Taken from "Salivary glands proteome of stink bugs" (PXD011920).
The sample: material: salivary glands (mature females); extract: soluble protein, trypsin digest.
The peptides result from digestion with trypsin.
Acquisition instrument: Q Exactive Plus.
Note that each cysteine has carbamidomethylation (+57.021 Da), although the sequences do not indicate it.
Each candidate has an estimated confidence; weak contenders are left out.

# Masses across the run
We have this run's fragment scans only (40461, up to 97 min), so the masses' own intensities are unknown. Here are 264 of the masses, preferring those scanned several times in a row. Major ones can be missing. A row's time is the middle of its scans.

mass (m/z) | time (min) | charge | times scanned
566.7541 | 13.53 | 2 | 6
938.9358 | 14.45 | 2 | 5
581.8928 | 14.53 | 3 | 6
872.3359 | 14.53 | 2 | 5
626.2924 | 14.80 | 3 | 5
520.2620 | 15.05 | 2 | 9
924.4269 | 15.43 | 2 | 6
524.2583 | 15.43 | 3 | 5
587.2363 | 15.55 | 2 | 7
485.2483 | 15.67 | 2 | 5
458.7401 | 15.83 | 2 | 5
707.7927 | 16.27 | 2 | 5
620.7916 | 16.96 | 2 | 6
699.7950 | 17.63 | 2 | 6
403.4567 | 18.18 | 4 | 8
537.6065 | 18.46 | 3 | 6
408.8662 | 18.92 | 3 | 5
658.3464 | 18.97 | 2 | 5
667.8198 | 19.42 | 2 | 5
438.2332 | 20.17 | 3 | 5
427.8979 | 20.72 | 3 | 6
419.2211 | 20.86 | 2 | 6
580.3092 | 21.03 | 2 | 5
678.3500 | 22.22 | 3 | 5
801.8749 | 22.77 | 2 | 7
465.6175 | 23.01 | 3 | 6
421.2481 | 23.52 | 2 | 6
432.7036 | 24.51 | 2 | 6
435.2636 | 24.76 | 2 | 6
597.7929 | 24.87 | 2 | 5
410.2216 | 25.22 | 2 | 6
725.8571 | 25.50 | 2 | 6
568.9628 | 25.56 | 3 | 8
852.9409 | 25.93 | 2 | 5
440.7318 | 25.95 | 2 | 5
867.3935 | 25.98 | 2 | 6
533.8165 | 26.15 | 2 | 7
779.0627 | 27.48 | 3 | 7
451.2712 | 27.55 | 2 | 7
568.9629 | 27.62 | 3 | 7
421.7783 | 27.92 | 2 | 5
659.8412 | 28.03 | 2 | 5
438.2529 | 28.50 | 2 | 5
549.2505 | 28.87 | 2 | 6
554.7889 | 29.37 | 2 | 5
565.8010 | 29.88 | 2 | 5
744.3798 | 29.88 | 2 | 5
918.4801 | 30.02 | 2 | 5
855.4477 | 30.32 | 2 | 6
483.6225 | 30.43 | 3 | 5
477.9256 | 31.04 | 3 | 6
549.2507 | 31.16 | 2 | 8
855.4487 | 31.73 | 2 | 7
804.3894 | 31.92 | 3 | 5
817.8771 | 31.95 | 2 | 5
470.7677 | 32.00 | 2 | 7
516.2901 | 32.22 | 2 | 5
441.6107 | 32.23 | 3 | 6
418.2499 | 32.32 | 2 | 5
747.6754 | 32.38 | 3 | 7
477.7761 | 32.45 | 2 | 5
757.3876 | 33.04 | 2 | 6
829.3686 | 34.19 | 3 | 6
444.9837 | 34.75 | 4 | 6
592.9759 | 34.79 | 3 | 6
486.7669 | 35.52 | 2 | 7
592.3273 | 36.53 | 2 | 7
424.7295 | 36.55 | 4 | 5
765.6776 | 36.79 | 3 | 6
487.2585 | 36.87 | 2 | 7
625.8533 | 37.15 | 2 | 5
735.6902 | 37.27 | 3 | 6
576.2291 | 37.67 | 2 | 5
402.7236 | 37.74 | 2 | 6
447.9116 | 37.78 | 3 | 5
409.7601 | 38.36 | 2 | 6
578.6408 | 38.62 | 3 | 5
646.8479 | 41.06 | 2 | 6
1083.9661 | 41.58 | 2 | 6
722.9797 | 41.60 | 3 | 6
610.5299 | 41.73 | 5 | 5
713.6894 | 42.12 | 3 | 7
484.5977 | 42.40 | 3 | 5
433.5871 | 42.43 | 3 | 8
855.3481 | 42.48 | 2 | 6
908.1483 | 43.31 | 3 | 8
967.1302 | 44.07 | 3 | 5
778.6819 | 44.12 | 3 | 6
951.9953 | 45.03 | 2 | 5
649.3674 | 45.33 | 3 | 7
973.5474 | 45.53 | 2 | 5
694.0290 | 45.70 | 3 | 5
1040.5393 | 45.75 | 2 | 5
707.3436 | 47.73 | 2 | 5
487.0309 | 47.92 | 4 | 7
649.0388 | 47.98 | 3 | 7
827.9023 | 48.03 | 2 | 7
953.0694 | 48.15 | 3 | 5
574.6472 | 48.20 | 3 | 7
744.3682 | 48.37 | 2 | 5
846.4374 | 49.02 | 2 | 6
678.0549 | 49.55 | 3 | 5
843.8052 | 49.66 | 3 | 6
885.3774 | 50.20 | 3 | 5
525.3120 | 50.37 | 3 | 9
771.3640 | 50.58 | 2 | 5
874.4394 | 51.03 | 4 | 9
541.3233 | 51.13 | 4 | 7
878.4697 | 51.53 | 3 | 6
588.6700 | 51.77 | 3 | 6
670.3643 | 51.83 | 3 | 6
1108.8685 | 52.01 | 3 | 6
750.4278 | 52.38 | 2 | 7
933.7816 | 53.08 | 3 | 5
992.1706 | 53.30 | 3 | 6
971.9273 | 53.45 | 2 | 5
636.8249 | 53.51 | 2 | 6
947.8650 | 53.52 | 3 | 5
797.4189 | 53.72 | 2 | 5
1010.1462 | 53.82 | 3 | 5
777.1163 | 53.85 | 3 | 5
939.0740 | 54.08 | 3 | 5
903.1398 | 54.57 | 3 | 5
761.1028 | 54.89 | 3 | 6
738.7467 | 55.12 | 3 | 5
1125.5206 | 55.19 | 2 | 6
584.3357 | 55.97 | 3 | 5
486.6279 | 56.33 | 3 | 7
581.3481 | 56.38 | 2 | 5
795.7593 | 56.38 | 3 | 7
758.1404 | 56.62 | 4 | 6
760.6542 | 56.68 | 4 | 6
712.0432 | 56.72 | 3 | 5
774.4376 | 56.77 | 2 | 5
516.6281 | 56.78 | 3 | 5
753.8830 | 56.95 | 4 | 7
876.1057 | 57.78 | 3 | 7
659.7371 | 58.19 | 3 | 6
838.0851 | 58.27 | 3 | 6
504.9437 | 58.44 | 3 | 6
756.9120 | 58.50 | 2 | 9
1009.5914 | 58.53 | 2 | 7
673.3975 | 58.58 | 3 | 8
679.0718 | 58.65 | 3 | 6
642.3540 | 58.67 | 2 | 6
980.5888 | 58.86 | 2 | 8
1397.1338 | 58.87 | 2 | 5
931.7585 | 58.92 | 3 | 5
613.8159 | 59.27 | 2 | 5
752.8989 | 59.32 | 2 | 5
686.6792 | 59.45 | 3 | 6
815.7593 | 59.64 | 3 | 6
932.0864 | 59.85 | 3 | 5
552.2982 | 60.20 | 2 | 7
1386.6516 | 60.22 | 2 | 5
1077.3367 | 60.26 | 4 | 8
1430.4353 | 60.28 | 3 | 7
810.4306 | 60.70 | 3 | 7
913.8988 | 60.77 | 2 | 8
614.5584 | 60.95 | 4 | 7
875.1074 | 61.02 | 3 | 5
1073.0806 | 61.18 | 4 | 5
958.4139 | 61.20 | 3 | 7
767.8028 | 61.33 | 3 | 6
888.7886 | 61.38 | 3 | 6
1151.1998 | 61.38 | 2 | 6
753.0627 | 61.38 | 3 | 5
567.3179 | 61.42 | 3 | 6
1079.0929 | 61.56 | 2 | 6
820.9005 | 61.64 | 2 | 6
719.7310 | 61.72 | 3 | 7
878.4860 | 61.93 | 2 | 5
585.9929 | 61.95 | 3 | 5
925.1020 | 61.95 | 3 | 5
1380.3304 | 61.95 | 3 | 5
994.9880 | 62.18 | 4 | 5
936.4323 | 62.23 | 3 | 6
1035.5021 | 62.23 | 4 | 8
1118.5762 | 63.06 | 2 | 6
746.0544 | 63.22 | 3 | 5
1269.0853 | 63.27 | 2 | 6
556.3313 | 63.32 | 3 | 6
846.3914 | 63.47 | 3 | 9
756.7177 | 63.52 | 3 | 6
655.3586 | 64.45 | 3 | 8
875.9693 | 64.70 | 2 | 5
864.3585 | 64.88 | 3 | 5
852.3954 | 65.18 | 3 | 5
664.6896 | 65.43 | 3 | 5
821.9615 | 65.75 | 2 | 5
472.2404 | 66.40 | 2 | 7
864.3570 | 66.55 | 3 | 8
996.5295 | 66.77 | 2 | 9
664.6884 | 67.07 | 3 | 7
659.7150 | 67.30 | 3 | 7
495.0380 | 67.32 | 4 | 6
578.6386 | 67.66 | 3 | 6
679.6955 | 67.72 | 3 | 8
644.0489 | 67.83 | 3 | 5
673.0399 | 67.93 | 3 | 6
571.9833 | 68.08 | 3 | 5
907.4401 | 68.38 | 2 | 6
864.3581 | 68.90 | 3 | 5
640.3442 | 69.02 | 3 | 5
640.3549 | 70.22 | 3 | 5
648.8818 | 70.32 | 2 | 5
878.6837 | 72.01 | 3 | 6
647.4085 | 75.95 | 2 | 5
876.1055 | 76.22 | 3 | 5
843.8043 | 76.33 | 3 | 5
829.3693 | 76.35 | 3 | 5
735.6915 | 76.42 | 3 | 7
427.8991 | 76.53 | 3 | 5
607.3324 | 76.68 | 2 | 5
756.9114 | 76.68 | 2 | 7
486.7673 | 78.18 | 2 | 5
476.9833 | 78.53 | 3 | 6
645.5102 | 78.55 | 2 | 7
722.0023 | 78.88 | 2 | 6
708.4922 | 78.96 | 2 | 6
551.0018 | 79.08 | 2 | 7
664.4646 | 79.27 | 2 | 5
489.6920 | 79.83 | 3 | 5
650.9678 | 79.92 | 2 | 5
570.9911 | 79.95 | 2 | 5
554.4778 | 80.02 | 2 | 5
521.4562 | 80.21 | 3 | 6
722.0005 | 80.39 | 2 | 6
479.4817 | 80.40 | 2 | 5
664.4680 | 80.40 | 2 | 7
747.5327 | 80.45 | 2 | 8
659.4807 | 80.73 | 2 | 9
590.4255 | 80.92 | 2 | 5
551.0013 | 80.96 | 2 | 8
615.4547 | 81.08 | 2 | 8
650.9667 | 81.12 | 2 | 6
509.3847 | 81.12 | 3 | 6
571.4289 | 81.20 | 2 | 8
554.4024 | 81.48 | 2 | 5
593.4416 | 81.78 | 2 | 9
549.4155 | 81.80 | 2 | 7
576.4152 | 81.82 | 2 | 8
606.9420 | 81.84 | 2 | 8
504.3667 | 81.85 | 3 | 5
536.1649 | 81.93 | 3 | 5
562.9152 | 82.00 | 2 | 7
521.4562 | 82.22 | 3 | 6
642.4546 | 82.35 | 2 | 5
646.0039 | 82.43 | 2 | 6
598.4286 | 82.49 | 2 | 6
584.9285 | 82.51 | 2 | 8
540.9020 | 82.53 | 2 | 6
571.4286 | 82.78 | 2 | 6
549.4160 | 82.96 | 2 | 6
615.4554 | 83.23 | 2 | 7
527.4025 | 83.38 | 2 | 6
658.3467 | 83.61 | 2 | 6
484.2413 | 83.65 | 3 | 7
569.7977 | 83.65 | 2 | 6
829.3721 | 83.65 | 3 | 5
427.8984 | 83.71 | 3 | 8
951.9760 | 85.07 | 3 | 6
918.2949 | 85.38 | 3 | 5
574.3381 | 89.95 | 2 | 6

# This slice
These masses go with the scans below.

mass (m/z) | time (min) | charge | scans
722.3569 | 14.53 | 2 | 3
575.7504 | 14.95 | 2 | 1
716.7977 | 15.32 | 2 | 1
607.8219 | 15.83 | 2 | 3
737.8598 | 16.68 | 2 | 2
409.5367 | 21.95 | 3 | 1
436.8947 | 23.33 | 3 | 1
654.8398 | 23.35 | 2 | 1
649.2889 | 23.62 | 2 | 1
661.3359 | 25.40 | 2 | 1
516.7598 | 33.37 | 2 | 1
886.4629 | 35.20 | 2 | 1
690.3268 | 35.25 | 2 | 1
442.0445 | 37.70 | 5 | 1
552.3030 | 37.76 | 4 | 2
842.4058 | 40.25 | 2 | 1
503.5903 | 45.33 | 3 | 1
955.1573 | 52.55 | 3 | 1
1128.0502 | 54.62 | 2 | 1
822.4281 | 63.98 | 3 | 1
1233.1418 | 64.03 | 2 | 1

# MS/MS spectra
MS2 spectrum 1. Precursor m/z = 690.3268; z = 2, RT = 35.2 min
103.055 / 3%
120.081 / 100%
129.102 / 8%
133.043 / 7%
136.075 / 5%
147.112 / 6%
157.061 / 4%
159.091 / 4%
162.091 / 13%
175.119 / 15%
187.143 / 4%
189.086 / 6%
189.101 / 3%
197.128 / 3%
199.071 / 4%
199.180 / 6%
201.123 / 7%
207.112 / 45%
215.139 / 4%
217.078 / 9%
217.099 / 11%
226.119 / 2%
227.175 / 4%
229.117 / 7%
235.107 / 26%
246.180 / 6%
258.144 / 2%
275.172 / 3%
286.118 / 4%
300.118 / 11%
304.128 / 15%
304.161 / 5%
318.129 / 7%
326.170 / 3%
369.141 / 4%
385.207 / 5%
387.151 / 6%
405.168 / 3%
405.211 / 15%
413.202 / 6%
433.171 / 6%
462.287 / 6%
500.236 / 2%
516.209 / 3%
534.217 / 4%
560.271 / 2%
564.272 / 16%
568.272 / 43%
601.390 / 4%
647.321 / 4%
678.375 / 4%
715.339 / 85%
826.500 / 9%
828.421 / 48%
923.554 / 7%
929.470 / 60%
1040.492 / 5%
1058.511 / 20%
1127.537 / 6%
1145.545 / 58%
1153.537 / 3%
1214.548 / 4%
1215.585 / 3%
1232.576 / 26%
Interpretation: FSSETLFYTER
ID confidence: almost certain
Competing matches: -
Interpreted peaks: immonium F 120.081; immonium Y 136.075; y1 175.119; internal TL-CO 187.143; internal TL-H2O 197.128; a2 207.112; internal TL 215.139; b2-H2O 217.099; b2 235.107; internal SET-H2O 300.118; b3-H2O 304.128; y2 304.161; internal SET 318.129; y3 405.211; b4-H2O 433.171; b5-H2O 534.217; y9-H2O^2 564.272; y4 568.272; y5 715.339; y6 828.421; y7 929.470; y8 1058.511; y9-H2O 1127.537; y9 1145.545; y10 1232.576

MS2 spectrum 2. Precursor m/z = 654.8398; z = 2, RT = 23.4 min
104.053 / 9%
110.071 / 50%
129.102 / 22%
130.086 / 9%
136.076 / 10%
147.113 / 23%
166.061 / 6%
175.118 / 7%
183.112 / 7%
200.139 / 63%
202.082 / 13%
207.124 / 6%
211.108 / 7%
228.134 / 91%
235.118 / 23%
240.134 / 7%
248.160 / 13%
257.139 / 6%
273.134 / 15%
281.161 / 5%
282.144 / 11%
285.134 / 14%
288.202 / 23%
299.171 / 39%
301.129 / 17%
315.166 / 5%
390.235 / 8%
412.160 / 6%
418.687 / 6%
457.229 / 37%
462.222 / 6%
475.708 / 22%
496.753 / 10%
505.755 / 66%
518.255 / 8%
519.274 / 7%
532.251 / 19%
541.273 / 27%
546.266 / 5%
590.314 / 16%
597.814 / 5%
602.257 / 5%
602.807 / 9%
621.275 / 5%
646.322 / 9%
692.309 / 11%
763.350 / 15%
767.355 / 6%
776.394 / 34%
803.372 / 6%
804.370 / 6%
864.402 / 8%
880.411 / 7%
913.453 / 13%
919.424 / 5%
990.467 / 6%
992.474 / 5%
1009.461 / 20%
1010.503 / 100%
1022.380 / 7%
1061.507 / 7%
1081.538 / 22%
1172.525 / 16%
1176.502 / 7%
Interpretation: NLAPHWAEAATK
ID confidence: almost certain
Competing matches: -
Interpreted peaks: immonium H 110.071; y1-H2O 129.102; y1-NH3 130.086; y1 147.113; a2 200.139; internal PH-CO 207.124; b2-NH3 211.108; b2 228.134; internal PH 235.118; y2 248.160; b3-H2O 281.161; b3-NH3 282.144; b3 299.171; y4 390.235; y8^2 457.229; y9-H2O^2 496.753; y9^2 505.755; y5 519.274; y10^2 541.273; y6 590.314; y11^2 597.814; internal PHWAE 621.275; prec-NH3^2 646.322; internal PHWAEA 692.309; y7 776.394; y8 913.453; y9 1010.503; b10 1061.507; y10 1081.538

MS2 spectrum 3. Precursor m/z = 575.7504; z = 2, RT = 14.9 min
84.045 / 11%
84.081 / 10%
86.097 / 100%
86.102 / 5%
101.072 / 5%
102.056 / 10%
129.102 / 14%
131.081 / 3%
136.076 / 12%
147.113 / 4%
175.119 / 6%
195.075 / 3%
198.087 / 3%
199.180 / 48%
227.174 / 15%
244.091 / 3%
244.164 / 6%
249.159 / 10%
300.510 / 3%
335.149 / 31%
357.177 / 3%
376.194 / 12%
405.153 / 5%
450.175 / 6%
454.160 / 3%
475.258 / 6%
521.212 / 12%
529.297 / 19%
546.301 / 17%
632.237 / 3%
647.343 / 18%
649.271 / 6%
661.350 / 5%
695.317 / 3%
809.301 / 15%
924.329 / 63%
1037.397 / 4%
Interpretation: ILDCQADCR
ID confidence: almost certain
Competing matches: -
Interpreted peaks: immonium Q-NH3 84.045; immonium L/I 86.097; immonium Q 101.072; y1 175.119; a2 199.180; b2 227.174; y2 335.149; y6^2 405.153; y3 450.175; y4 521.212; y5 649.271; y6 809.301; y7 924.329

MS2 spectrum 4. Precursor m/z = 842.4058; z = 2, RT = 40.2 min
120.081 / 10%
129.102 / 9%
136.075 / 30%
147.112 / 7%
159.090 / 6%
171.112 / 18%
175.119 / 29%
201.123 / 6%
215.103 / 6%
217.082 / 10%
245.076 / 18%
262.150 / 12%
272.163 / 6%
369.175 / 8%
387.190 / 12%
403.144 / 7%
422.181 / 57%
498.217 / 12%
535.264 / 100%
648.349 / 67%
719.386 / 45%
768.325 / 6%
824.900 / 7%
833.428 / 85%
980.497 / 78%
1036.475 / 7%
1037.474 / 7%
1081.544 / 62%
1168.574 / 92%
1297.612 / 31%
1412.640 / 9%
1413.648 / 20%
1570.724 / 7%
Interpretation: LGTDESTFNAILCSR
ID confidence: almost certain
Competing matches: -
Interpreted peaks: immonium F 120.081; b2 171.112; y1 175.119; internal TD 217.082; internal DE 245.076; y2 262.150; b3 272.163; b4-H2O 369.175; b4 387.190; internal GTDE 403.144; y3 422.181; b5-H2O 498.217; y4 535.264; y5 648.349; y6 719.386; y7 833.428; y8 980.497; y9 1081.544; y10 1168.574; y11 1297.612; y12 1412.640; y14 1570.724

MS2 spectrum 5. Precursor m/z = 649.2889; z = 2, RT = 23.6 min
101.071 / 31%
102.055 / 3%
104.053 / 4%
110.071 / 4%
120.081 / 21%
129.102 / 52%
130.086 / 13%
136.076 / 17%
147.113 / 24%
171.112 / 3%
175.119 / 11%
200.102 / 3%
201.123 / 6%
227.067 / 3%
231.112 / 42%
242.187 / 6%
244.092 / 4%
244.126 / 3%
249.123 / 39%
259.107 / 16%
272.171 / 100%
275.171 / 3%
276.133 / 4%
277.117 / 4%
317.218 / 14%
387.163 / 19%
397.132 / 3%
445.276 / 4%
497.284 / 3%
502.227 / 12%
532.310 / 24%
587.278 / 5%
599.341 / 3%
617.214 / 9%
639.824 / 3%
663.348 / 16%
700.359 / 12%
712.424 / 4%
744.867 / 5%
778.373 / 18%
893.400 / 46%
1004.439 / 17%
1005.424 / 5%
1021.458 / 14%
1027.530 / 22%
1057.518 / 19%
Interpretation: EFQDDMSQGIK
ID confidence: almost certain
Competing matches: -
Interpreted peaks: immonium Q 101.071; a1 102.055; immonium M 104.053; immonium F 120.081; y1-H2O 129.102; y1-NH3 130.086; y1 147.113; internal GI 171.112; y2-H2O 242.187; internal QD 244.092; a2 249.123; b2-H2O 259.107; internal FQ 276.133; b2 277.117; y3 317.218; b3-H2O 387.163; y4 445.276; y9-H2O^2 502.227; y5 532.310; b5-H2O 617.214; y6 663.348; y7 778.373; y8 893.400; y9-NH3 1004.439; y9 1021.458

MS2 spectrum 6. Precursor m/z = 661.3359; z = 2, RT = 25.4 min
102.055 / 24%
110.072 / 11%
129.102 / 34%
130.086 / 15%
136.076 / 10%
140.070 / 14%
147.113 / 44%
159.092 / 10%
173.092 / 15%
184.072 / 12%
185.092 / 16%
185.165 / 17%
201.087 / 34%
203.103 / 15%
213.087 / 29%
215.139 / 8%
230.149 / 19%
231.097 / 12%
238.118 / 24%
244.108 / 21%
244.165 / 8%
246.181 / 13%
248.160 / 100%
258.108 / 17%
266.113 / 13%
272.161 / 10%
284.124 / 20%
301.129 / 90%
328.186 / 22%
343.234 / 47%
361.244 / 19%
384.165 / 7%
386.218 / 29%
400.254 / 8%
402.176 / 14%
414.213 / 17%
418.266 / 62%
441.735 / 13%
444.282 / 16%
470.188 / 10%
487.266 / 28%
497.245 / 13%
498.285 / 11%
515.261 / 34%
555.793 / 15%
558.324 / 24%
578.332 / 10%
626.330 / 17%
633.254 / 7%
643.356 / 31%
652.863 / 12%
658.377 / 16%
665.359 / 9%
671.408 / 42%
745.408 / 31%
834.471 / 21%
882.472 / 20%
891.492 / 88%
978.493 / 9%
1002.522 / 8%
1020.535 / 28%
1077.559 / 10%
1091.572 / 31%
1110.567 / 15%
Interpretation: ETAEGYLNTPVK
ID confidence: almost certain
Competing matches: -
Interpreted peaks: a1 102.055; y1-H2O 129.102; y1-NH3 130.086; immonium Y 136.076; y1 147.113; a2 203.103; b2-H2O 213.087; b2 231.097; y2 246.181; internal AEG 258.108; b3-H2O 284.124; y3 343.234; y4 444.282; b5-H2O 470.188; y5 558.324; b6-H2O 633.254; y6 671.408; y7 834.471; y8 891.492; y9-H2O 1002.522; y9 1020.535; y10 1091.572
Probably co-isolated: VIDLHSPSEVVK (2+, m/z 661.87): b3 328.186; b5 578.332; y6 658.377; b6 665.359; y7 745.408; y8 882.472; b9 978.493; b10 1077.559

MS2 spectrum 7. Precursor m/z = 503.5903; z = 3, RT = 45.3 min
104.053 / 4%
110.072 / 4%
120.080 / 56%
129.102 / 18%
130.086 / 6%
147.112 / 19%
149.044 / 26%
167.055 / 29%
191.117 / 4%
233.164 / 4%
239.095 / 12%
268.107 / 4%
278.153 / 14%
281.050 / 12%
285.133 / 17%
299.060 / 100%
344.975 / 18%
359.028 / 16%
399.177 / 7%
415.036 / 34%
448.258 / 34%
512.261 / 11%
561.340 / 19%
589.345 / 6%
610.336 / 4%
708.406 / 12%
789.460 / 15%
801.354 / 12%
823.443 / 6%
Interpretation: FHNISSDFLGLMK
ID confidence: almost certain
Competing matches: -
Interpreted peaks: immonium M 104.053; immonium H 110.072; immonium F 120.080; y1-H2O 129.102; y1-NH3 130.086; y1 147.112; y2 278.153; b2 285.133; b3 399.177; y4 448.258; b4 512.261; y5 561.340; y6 708.406; b7 801.354; y7 823.443

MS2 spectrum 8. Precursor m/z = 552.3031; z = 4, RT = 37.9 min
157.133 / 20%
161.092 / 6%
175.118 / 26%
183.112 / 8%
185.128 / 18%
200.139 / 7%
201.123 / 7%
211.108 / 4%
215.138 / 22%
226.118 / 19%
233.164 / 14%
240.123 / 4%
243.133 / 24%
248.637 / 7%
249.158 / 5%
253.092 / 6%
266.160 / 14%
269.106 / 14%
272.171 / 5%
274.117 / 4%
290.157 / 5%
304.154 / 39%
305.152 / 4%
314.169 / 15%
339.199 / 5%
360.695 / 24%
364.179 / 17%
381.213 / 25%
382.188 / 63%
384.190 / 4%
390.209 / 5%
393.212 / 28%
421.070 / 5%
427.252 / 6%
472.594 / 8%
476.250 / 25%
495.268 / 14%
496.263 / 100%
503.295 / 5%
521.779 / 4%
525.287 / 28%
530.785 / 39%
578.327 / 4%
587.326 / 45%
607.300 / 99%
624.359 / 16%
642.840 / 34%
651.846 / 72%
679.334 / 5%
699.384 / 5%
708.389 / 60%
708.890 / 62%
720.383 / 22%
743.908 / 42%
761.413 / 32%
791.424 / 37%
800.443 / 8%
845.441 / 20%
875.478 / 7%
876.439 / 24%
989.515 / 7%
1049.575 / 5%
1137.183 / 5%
Interpretation: HMIPQLAIEIALDHKPSHR
ID confidence: almost certain
Competing matches: -
Interpreted peaks: internal LA-CO 157.133; y1 175.118; internal LA 185.128; internal IE-CO 215.138; internal PQ 226.118; b4^2 240.123; internal IE 243.133; y4^2 248.637; internal DH 253.092; internal HK 266.160; b2 269.106; b5^2 304.154; internal AIE 314.169; internal IPQ 339.199; b6^2 360.695; b3-H2O 364.179; y6^2 381.213; b3 382.188; internal LAIE 427.252; y12^3 472.594; y8^2 495.268; y4 496.263; y9-H2O^2 521.779; y9^2 530.785; y10-H2O^2 578.327; y10^2 587.326; b5 607.300; y5 624.359; y11-H2O^2 642.840; y11^2 651.846; y12-H2O^2 699.384; y12^2 708.389; y12^2 13C 708.890; b6 720.383; y13^2 743.908; y6 761.413; b7 791.424; y14^2 800.443; y7 876.439; y8 989.515

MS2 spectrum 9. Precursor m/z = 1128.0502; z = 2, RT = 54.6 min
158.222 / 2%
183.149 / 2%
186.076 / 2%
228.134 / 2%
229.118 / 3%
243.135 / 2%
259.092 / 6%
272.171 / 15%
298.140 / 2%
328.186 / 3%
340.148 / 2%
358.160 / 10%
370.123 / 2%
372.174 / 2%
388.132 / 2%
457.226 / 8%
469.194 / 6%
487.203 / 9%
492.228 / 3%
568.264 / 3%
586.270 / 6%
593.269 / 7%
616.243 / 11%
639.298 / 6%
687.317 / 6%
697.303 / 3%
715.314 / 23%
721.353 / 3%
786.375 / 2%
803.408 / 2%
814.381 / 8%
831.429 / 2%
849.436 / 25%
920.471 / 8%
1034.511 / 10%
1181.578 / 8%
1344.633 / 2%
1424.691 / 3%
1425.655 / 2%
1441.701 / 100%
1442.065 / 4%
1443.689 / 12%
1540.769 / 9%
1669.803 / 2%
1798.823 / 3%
Interpretation: VDLEEEVPYFNAPIFTEDK
ID confidence: highly likely
Competing matches: -
Interpreted peaks: internal DL 229.118; internal LE 243.135; internal EE 259.092; b3 328.186; internal DLE-H2O 340.148; internal DLE 358.160; internal EEE-H2O 370.123; internal LEE 372.174; internal EEE 388.132; b4 457.226; internal DLEE 487.203; y4 492.228; b5-H2O 568.264; b5 586.270; internal PYFNA 593.269; y5 639.298; a6 687.317; b6-H2O 697.303; b6 715.314; y12^2 721.353; b7 814.381; y7-H2O 831.429; y7 849.436; y8 920.471; y9 1034.511; y10 1181.578; y11 1344.633; y12 1441.701; y13 1540.769; y14 1669.803

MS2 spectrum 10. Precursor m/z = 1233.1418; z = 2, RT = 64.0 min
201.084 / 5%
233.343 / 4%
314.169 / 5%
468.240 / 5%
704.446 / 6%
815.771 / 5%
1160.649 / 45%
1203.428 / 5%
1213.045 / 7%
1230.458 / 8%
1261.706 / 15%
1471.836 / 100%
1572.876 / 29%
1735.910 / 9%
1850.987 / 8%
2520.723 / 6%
Interpretation: AELATEDYTPLTPVMEGFVILR
ID confidence: highly likely
Competing matches: -
Interpreted peaks: b2 201.084; b3 314.169; b5-H2O 468.240; y6 704.446; y10 1160.649; y11 1261.706; y13 1471.836; y14 1572.876; y16 1850.987

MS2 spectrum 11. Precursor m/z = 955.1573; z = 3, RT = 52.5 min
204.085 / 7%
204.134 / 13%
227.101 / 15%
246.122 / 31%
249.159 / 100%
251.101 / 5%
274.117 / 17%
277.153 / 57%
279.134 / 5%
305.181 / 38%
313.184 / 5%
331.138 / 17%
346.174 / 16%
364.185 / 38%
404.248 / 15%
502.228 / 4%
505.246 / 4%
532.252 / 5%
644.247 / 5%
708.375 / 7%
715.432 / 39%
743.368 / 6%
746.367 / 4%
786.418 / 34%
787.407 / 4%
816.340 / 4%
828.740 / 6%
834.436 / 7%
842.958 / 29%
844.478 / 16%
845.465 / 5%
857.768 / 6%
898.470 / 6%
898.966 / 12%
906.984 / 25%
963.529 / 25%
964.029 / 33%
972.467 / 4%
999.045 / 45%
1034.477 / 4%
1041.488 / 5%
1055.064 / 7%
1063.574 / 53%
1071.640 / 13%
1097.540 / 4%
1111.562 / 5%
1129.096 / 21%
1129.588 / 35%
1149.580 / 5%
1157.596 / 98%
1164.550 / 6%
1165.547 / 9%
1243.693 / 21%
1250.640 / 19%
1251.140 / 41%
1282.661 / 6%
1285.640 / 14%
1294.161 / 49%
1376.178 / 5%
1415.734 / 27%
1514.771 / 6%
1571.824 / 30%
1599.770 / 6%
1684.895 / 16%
Interpretation: LYSWGMEALQLGVGDGDKVEPTLVTGK
ID confidence: almost certain
Competing matches: -
Interpreted peaks: y2 204.134; internal EP 227.101; internal SW-CO 246.122; a2 249.159; internal YS 251.101; internal SW 274.117; b2 277.153; y3 305.181; internal ALQ 313.184; internal SWG 331.138; b3-H2O 346.174; b3 364.185; y4 404.248; b4-H2O 532.252; y14^2 708.375; y7 715.432; y16^2 786.418; y17-NH3^2 834.436; y17^2 842.958; y8 844.478; y18-NH3^2 898.470; y18-NH3^2 13C 898.966; y18^2 906.984; y19^2 963.529; y19^2 13C 964.029; y20^2 999.045; y21-NH3^2 1055.064; y21^2 1063.574; y10 1071.640; y22^2 1129.096; y22^2 13C 1129.588; y23^2 1157.596; b22-NH3^2 1165.547; y12 1243.693; y24^2 1250.640; y24^2 13C 1251.140; y25-NH3^2 1285.640; y25^2 1294.161; y14 1415.734; y16 1571.824; y17 1684.895

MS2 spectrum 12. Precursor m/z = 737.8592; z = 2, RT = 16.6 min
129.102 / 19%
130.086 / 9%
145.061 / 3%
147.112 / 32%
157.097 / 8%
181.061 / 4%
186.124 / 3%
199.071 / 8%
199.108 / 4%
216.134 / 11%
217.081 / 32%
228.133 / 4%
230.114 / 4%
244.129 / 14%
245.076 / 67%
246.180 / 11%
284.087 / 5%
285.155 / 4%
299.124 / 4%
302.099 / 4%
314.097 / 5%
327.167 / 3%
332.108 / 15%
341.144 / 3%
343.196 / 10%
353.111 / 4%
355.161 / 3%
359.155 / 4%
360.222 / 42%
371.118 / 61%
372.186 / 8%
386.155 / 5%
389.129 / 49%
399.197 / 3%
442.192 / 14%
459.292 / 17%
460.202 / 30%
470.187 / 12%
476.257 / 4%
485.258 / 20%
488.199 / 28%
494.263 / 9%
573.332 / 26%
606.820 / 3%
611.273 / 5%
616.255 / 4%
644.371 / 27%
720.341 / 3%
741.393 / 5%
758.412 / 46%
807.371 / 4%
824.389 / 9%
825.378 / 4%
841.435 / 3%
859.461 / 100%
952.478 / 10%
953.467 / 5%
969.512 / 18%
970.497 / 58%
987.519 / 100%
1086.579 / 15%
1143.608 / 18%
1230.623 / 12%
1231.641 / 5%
Interpretation: DESGVQTNANVNVK
ID confidence: almost certain
Competing matches: -
Interpreted peaks: y1-H2O 129.102; y1-NH3 130.086; internal SG 145.061; y1 147.112; internal GV 157.097; a2 217.081; internal VQ 228.133; internal QT 230.114; internal SGV 244.129; b2 245.076; y2 246.180; internal GVQ 285.155; b3-H2O 314.097; b3 332.108; y3-NH3 343.196; y3 360.222; b4-H2O 371.118; internal SGVQ 372.186; b4 389.129; internal NANV 399.197; y4 459.292; a5 460.202; b5-H2O 470.187; y9-H2O^2 485.258; b5 488.199; y9^2 494.263; y5 573.332; y12-H2O^2 606.820; b6 616.255; y6 644.371; y7-NH3 741.393; y7 758.412; y8 859.461; y9-H2O 969.512; y9-NH3 970.497; y9 987.519; y10 1086.579; y11 1143.608

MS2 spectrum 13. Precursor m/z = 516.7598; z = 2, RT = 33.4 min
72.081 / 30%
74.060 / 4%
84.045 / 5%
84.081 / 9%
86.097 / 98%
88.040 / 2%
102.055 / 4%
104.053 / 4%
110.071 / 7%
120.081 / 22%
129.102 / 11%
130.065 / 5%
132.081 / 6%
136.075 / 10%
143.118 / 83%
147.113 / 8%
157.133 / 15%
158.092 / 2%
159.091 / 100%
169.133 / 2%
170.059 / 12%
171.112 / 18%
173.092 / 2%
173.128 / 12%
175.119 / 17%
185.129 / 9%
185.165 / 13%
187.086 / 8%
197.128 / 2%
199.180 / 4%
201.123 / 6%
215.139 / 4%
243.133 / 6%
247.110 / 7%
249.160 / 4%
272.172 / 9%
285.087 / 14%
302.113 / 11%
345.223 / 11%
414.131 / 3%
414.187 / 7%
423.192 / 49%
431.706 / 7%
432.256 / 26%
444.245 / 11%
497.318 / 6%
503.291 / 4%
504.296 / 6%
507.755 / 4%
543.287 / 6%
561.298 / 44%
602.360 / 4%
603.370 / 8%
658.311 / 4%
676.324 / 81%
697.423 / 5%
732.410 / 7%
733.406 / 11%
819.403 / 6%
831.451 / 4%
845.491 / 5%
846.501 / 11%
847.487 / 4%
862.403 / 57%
Interpretation: GLWDESGLR
ID confidence: almost certain
Competing matches: -
Interpreted peaks: immonium E-H2O 84.045; immonium L/I 86.097; immonium D 88.040; immonium E 102.055; a2 143.118; y1-NH3 158.092; immonium W 159.091; b2 171.112; y1 175.119; internal WD 302.113; y3 345.223; y7-NH3^2 423.192; y7^2 431.706; y4 432.256; prec-H2O^2 507.755; y5-H2O 543.287; y5 561.298; y6-H2O 658.311; y6 676.324; y7 862.403

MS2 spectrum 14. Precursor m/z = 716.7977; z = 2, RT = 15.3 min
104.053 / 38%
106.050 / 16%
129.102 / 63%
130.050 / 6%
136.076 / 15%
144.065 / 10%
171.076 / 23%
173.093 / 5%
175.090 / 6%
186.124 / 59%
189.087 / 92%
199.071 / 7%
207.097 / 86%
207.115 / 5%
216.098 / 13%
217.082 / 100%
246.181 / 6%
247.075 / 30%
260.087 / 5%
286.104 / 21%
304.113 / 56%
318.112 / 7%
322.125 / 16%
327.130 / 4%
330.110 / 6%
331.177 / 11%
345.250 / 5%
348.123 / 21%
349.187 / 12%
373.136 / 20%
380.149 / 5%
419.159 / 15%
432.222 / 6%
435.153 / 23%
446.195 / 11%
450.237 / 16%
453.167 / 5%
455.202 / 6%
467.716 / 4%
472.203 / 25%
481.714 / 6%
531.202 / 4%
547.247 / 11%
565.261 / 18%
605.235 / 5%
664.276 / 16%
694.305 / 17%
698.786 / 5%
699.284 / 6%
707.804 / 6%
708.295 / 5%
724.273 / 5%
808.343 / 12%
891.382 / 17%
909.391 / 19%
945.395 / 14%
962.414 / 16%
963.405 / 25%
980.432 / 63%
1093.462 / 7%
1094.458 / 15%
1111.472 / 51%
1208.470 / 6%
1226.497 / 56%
Interpretation: GKYTDENTAMDTS
ID confidence: almost certain
Competing matches: -
Interpreted peaks: immonium M 104.053; y1 106.050; immonium Y 136.076; internal TA 173.093; b2 186.124; y2-H2O 189.087; internal TD-H2O 199.071; y2 207.097; internal NT 216.098; internal TD 217.082; internal MD 247.075; y3-H2O 304.113; internal AMD 318.112; y3 322.125; internal MDT-H2O 330.110; b3-H2O 331.177; internal MDT 348.123; b3 349.187; internal TAMD 419.159; b4-H2O 432.222; y4-H2O 435.153; b8-H2O^2 446.195; b4 450.237; y4 453.167; b8^2 455.202; b9-H2O^2 481.714; b5-H2O 547.247; b5 565.261; b11-NH3^2 605.235; b12^2 664.276; b6 694.305; b7 808.343; b8-H2O 891.382; b8 909.391; b9-H2O 962.414; b9-NH3 963.405; b9 980.432; b10-H2O 1093.462; b10-NH3 1094.458; b10 1111.472; b11 1226.497

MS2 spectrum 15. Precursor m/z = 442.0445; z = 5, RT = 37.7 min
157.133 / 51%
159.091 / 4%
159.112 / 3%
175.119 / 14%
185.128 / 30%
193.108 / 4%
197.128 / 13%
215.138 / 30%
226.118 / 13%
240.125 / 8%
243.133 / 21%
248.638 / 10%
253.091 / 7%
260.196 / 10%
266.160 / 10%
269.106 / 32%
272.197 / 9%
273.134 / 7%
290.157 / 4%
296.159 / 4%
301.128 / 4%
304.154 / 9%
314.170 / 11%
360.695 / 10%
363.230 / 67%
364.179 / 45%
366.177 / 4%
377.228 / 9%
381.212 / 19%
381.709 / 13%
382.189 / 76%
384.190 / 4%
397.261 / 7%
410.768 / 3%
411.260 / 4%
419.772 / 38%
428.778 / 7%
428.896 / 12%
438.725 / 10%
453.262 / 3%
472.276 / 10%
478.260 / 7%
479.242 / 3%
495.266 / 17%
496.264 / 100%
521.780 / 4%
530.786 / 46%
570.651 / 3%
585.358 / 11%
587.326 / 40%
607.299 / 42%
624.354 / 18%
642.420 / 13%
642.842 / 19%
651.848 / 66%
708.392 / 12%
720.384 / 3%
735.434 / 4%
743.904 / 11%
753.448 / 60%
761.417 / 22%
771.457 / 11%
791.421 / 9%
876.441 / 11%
Same neutral mass as scan 8, in a different charge state and at about the same time. The peaks in common include that scan's y6^2, y7, y8^2, y9^2, y10^2, y11^2, y12^2 and y13^2.
Interpretation: HMIPQLAIEIALDHKPSHR
ID confidence: almost certain
Competing matches: -
Interpreted peaks: internal LA-CO 157.133; y1 175.119; internal LA 185.128; internal IE-CO 215.138; internal PQ 226.118; b4^2 240.125; internal IE 243.133; y4^2 248.638; internal DH 253.091; internal HK 266.160; b2 269.106; internal AIE-H2O 296.159; b5^2 304.154; internal AIE 314.170; b6^2 360.695; b3-H2O 364.179; internal LDH 366.177; y6^2 381.212; b3 382.189; y7^2 438.725; b4 479.242; y8^2 495.266; y4 496.264; y9-H2O^2 521.780; y9^2 530.786; y10^2 587.326; b5 607.299; y5 624.354; y11-H2O^2 642.842; y11^2 651.848; y12^2 708.392; b6 720.384; y13^2 743.904; y6 761.417; b7 791.421; y7 876.441

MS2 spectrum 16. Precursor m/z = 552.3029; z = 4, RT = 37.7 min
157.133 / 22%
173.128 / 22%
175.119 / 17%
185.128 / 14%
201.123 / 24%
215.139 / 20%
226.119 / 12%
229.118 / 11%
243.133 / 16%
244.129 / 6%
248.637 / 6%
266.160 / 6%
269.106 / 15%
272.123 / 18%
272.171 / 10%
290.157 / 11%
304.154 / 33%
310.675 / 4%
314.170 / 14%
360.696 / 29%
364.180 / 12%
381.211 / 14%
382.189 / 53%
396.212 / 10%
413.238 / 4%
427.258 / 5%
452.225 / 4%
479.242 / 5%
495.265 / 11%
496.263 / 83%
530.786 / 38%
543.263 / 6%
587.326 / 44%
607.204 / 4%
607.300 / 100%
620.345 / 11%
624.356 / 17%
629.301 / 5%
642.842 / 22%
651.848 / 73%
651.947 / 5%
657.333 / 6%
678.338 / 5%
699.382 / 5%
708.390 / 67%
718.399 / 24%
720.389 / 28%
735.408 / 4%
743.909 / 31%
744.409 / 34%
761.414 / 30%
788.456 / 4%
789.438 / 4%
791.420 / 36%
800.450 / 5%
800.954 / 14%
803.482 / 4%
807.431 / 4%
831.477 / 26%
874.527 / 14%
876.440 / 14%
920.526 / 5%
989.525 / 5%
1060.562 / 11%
The same precursor as scan 8 and at about the same time. Recurring here: scan 8's y8, y8^2, y9^2, y10^2, y11^2, y12^2, y13^2 and y14^2.
Interpretation: HMIPQLAIEIALDHKPSHR
ID confidence: almost certain
Competing matches: -
Interpreted peaks: internal LA-CO 157.133; y1 175.119; internal LA 185.128; internal LD-CO 201.123; internal IE-CO 215.139; internal PQ 226.119; internal LD 229.118; internal IE 243.133; y4^2 248.637; internal HK 266.160; b2 269.106; b5^2 304.154; internal AIE 314.170; b6^2 360.696; b3-H2O 364.180; y6^2 381.211; b3 382.189; b7^2 396.212; internal IALD 413.238; b4 479.242; y8^2 495.265; y4 496.263; y9^2 530.786; y10^2 587.326; b5 607.300; y5 624.356; y11-H2O^2 642.842; y11^2 651.848; y12-H2O^2 699.382; y12^2 708.390; b6 720.389; y13^2 743.909; y13^2 13C 744.409; y6 761.414; b7 791.420; y14^2 800.450; y7 876.440; y8 989.525; y9 1060.562

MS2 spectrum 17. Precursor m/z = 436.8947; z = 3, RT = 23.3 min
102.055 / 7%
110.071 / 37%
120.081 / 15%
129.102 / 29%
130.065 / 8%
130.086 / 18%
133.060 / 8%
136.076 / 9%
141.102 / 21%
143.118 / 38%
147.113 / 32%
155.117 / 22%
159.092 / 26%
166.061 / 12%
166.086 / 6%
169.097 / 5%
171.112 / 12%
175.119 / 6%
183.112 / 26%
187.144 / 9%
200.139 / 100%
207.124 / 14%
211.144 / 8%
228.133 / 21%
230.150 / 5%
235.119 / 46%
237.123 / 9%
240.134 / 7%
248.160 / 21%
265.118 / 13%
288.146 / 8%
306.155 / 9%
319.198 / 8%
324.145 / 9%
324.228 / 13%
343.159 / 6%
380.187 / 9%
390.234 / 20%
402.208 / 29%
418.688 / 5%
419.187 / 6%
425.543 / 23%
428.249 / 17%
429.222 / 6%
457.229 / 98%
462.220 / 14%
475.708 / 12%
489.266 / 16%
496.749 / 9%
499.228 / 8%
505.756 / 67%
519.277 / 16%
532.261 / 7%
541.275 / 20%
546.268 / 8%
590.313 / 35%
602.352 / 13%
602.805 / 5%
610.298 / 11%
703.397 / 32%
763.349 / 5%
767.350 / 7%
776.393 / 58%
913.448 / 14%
The same neutral mass as scan 2, at another charge and at about the same time. Recurring here: scan 2's y4, y5, y6, y7, y8, y8^2, y9^2 and y10^2.
Interpretation: NLAPHWAEAATK
ID confidence: almost certain
Competing matches: -
Interpreted peaks: immonium E 102.055; immonium H 110.071; y1-H2O 129.102; y1-NH3 130.086; internal AP-CO 141.102; y1 147.113; immonium W 159.092; internal AP 169.097; a2 200.139; internal PH-CO 207.124; b2 228.133; y2-H2O 230.150; internal PH 235.119; y2 248.160; internal APH 306.155; y3 319.198; internal HW 324.145; internal AEAA 343.159; y7-NH3^2 380.187; y4 390.234; y8^2 457.229; y9-H2O^2 496.749; y9^2 505.756; y5 519.277; y10^2 541.275; y6 590.313; y7 776.393; y8 913.448

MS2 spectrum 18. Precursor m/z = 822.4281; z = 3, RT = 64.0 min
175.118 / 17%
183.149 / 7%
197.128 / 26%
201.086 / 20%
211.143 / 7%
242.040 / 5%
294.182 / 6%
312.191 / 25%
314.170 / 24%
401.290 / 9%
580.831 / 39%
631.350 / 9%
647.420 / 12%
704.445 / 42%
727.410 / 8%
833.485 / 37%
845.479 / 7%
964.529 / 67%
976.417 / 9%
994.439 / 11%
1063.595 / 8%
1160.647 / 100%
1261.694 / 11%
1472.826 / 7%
The same neutral mass as scan 10, at another charge and at about the same time. Recurring here: that scan's b2, b3, y6, y10 and y11.
Interpretation: AELATEDYTPLTPVMEGFVILR
ID confidence: almost certain
Competing matches: -
Interpreted peaks: y1 175.118; internal PL-CO 183.149; internal PV 197.128; b2 201.086; internal PL 211.143; internal TPL-H2O 294.182; internal TPL 312.191; b3 314.170; y3 401.290; y10^2 580.831; y11^2 631.350; y5 647.420; y6 704.445; y13-H2O^2 727.410; y7 833.485; y8 964.529; b9-H2O 976.417; b9 994.439; y9 1063.595; y10 1160.647; y11 1261.694

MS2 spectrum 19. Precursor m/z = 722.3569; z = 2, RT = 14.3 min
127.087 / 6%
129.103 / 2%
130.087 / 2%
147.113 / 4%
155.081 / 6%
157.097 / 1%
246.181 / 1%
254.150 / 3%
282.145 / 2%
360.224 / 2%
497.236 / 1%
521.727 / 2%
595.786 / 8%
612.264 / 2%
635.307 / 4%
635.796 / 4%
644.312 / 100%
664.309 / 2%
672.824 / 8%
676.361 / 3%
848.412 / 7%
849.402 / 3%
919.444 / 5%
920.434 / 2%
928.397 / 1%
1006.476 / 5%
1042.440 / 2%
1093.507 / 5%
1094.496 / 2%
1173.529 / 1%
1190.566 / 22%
Interpretation: VGPPSSAGDTTNNVK
ID confidence: almost certain
Competing matches: -
Interpreted peaks: internal GP-CO 127.087; a2 129.103; y1-NH3 130.087; y1 147.113; internal GP 155.081; b2 157.097; y2 246.181; b3 254.150; internal PPS 282.145; y3 360.224; internal PPSSAG 497.236; y12^2 595.786; y13-NH3^2 635.796; y13^2 644.312; y14-NH3^2 664.309; y14^2 672.824; y6 676.361; y8 848.412; y9 919.444; y10 1006.476; y11 1093.507; y12-NH3 1173.529; y12 1190.566

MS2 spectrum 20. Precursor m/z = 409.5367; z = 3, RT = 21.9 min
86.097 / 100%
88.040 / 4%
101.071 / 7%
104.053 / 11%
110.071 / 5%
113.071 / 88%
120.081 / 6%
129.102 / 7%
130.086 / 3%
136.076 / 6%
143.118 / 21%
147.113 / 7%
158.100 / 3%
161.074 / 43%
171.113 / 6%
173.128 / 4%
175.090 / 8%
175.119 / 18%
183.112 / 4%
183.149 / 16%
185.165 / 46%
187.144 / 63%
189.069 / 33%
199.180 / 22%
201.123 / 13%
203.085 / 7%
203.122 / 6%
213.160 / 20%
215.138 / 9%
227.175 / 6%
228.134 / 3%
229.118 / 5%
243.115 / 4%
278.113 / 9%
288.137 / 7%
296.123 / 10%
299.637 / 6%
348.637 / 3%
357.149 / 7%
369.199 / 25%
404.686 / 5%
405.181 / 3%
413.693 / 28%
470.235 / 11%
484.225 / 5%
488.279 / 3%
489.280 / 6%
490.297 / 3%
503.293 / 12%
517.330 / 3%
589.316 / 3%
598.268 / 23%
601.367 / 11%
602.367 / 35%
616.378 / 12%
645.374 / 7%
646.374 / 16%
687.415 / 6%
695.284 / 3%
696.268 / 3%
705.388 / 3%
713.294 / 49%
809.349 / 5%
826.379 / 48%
Interpretation: GMVILDNDGHR
ID confidence: almost certain
Competing matches: -
Interpreted peaks: immonium L/I 86.097; immonium D 88.040; immonium M 104.053; immonium H 110.071; a2 161.074; y1 175.119; internal VI-CO 185.165; b2 189.069; internal IL-CO 199.180; internal LD-CO 201.123; internal VI 213.160; internal IL 227.175; internal LD 229.118; b3 288.137; y5^2 299.637; y6-NH3^2 348.637; y6^2 357.149; y3 369.199; y7-H2O^2 404.686; y7-NH3^2 405.181; y7^2 413.693; y8^2 470.235; y4 484.225; y5 598.268; y6-H2O 695.284; y6-NH3 696.268; y6 713.294; y7-NH3 809.349; y7 826.379

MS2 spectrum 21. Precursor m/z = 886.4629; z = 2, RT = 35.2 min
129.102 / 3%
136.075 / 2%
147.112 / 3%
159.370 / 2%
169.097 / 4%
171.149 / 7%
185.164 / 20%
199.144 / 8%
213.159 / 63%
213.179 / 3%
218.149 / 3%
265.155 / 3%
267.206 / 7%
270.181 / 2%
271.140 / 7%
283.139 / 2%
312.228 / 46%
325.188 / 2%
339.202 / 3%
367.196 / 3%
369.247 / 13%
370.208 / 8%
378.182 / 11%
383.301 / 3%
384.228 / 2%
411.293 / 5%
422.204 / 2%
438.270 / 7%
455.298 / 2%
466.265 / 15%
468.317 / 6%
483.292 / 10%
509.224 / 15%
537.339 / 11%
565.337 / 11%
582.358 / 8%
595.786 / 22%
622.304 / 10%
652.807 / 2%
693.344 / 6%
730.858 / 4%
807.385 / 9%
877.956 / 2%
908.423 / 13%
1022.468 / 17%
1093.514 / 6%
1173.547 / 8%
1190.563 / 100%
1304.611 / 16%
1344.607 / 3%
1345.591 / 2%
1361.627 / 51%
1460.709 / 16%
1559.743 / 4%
Interpretation: VLVVGNPANTNALMCAK
ID confidence: almost certain
Competing matches: -
Interpreted peaks: y1-H2O 129.102; y1 147.112; internal PA 169.097; internal VV-CO 171.149; a2 185.164; internal VV 199.144; b2 213.159; y2 218.149; internal VGN 271.140; internal NPA 283.139; b3 312.228; internal LVVG 369.247; internal VVGN 370.208; y3 378.182; a4 383.301; b4 411.293; b5 468.317; y4 509.224; b6-NH3 565.337; b6 582.358; y11^2 595.786; y5 622.304; y12^2 652.807; y6 693.344; y14^2 730.858; y7 807.385; prec-NH3^2 877.956; y8 908.423; y9 1022.468; y10 1093.514; y11-NH3 1173.547; y11 1190.563; y12 1304.611; y13-NH3 1344.607; y13 1361.627; y14 1460.709; y15 1559.743

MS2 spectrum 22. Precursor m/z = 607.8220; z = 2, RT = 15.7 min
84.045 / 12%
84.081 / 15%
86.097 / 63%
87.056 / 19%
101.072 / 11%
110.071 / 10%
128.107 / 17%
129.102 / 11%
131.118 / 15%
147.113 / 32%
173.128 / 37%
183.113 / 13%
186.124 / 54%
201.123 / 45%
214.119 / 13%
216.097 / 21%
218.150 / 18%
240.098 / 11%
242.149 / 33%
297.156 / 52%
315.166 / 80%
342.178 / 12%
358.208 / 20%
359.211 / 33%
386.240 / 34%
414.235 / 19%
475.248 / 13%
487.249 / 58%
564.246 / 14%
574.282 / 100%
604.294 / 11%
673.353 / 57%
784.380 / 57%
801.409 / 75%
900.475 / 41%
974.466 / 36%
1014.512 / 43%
Interpretation: VTNVQVSGPDAK
ID confidence: almost certain
Competing matches: -
Interpreted peaks: immonium Q-NH3 84.045; immonium K-NH3 84.081; immonium N 87.056; immonium Q 101.072; y1-H2O 129.102; y1 147.113; a2 173.128; b2-H2O 183.113; internal NV-CO 186.124; b2 201.123; internal NV 214.119; internal TN 216.097; y2 218.150; b3-H2O 297.156; b3 315.166; internal NVQ 342.178; a4 386.240; b4 414.235; y5 487.249; y6 574.282; y7 673.353; y8-NH3 784.380; y8 801.409; y9 900.475; y10 1014.512

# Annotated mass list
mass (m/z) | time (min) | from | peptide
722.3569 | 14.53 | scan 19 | VGPPSSAGDTTNNVK
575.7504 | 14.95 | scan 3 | ILDCQADCR
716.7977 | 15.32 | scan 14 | GKYTDENTAMDTS
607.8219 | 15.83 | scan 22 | VTNVQVSGPDAK
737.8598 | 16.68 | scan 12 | DESGVQTNANVNVK
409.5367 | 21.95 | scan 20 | GMVILDNDGHR
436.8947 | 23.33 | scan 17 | NLAPHWAEAATK
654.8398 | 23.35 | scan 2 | NLAPHWAEAATK
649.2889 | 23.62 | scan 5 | EFQDDMSQGIK
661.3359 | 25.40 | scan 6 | ETAEGYLNTPVK
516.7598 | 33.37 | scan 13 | GLWDESGLR
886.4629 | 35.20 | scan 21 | VLVVGNPANTNALMCAK
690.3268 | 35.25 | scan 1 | FSSETLFYTER
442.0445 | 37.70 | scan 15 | HMIPQLAIEIALDHKPSHR
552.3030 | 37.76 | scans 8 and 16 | HMIPQLAIEIALDHKPSHR
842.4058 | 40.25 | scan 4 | LGTDESTFNAILCSR
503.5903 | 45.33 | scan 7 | FHNISSDFLGLMK
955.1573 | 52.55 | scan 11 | LYSWGMEALQLGVGDGDKVEPTLVTGK
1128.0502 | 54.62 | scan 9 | VDLEEEVPYFNAPIFTEDK
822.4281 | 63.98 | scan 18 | AELATEDYTPLTPVMEGFVILR
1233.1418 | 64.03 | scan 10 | AELATEDYTPLTPVMEGFVILR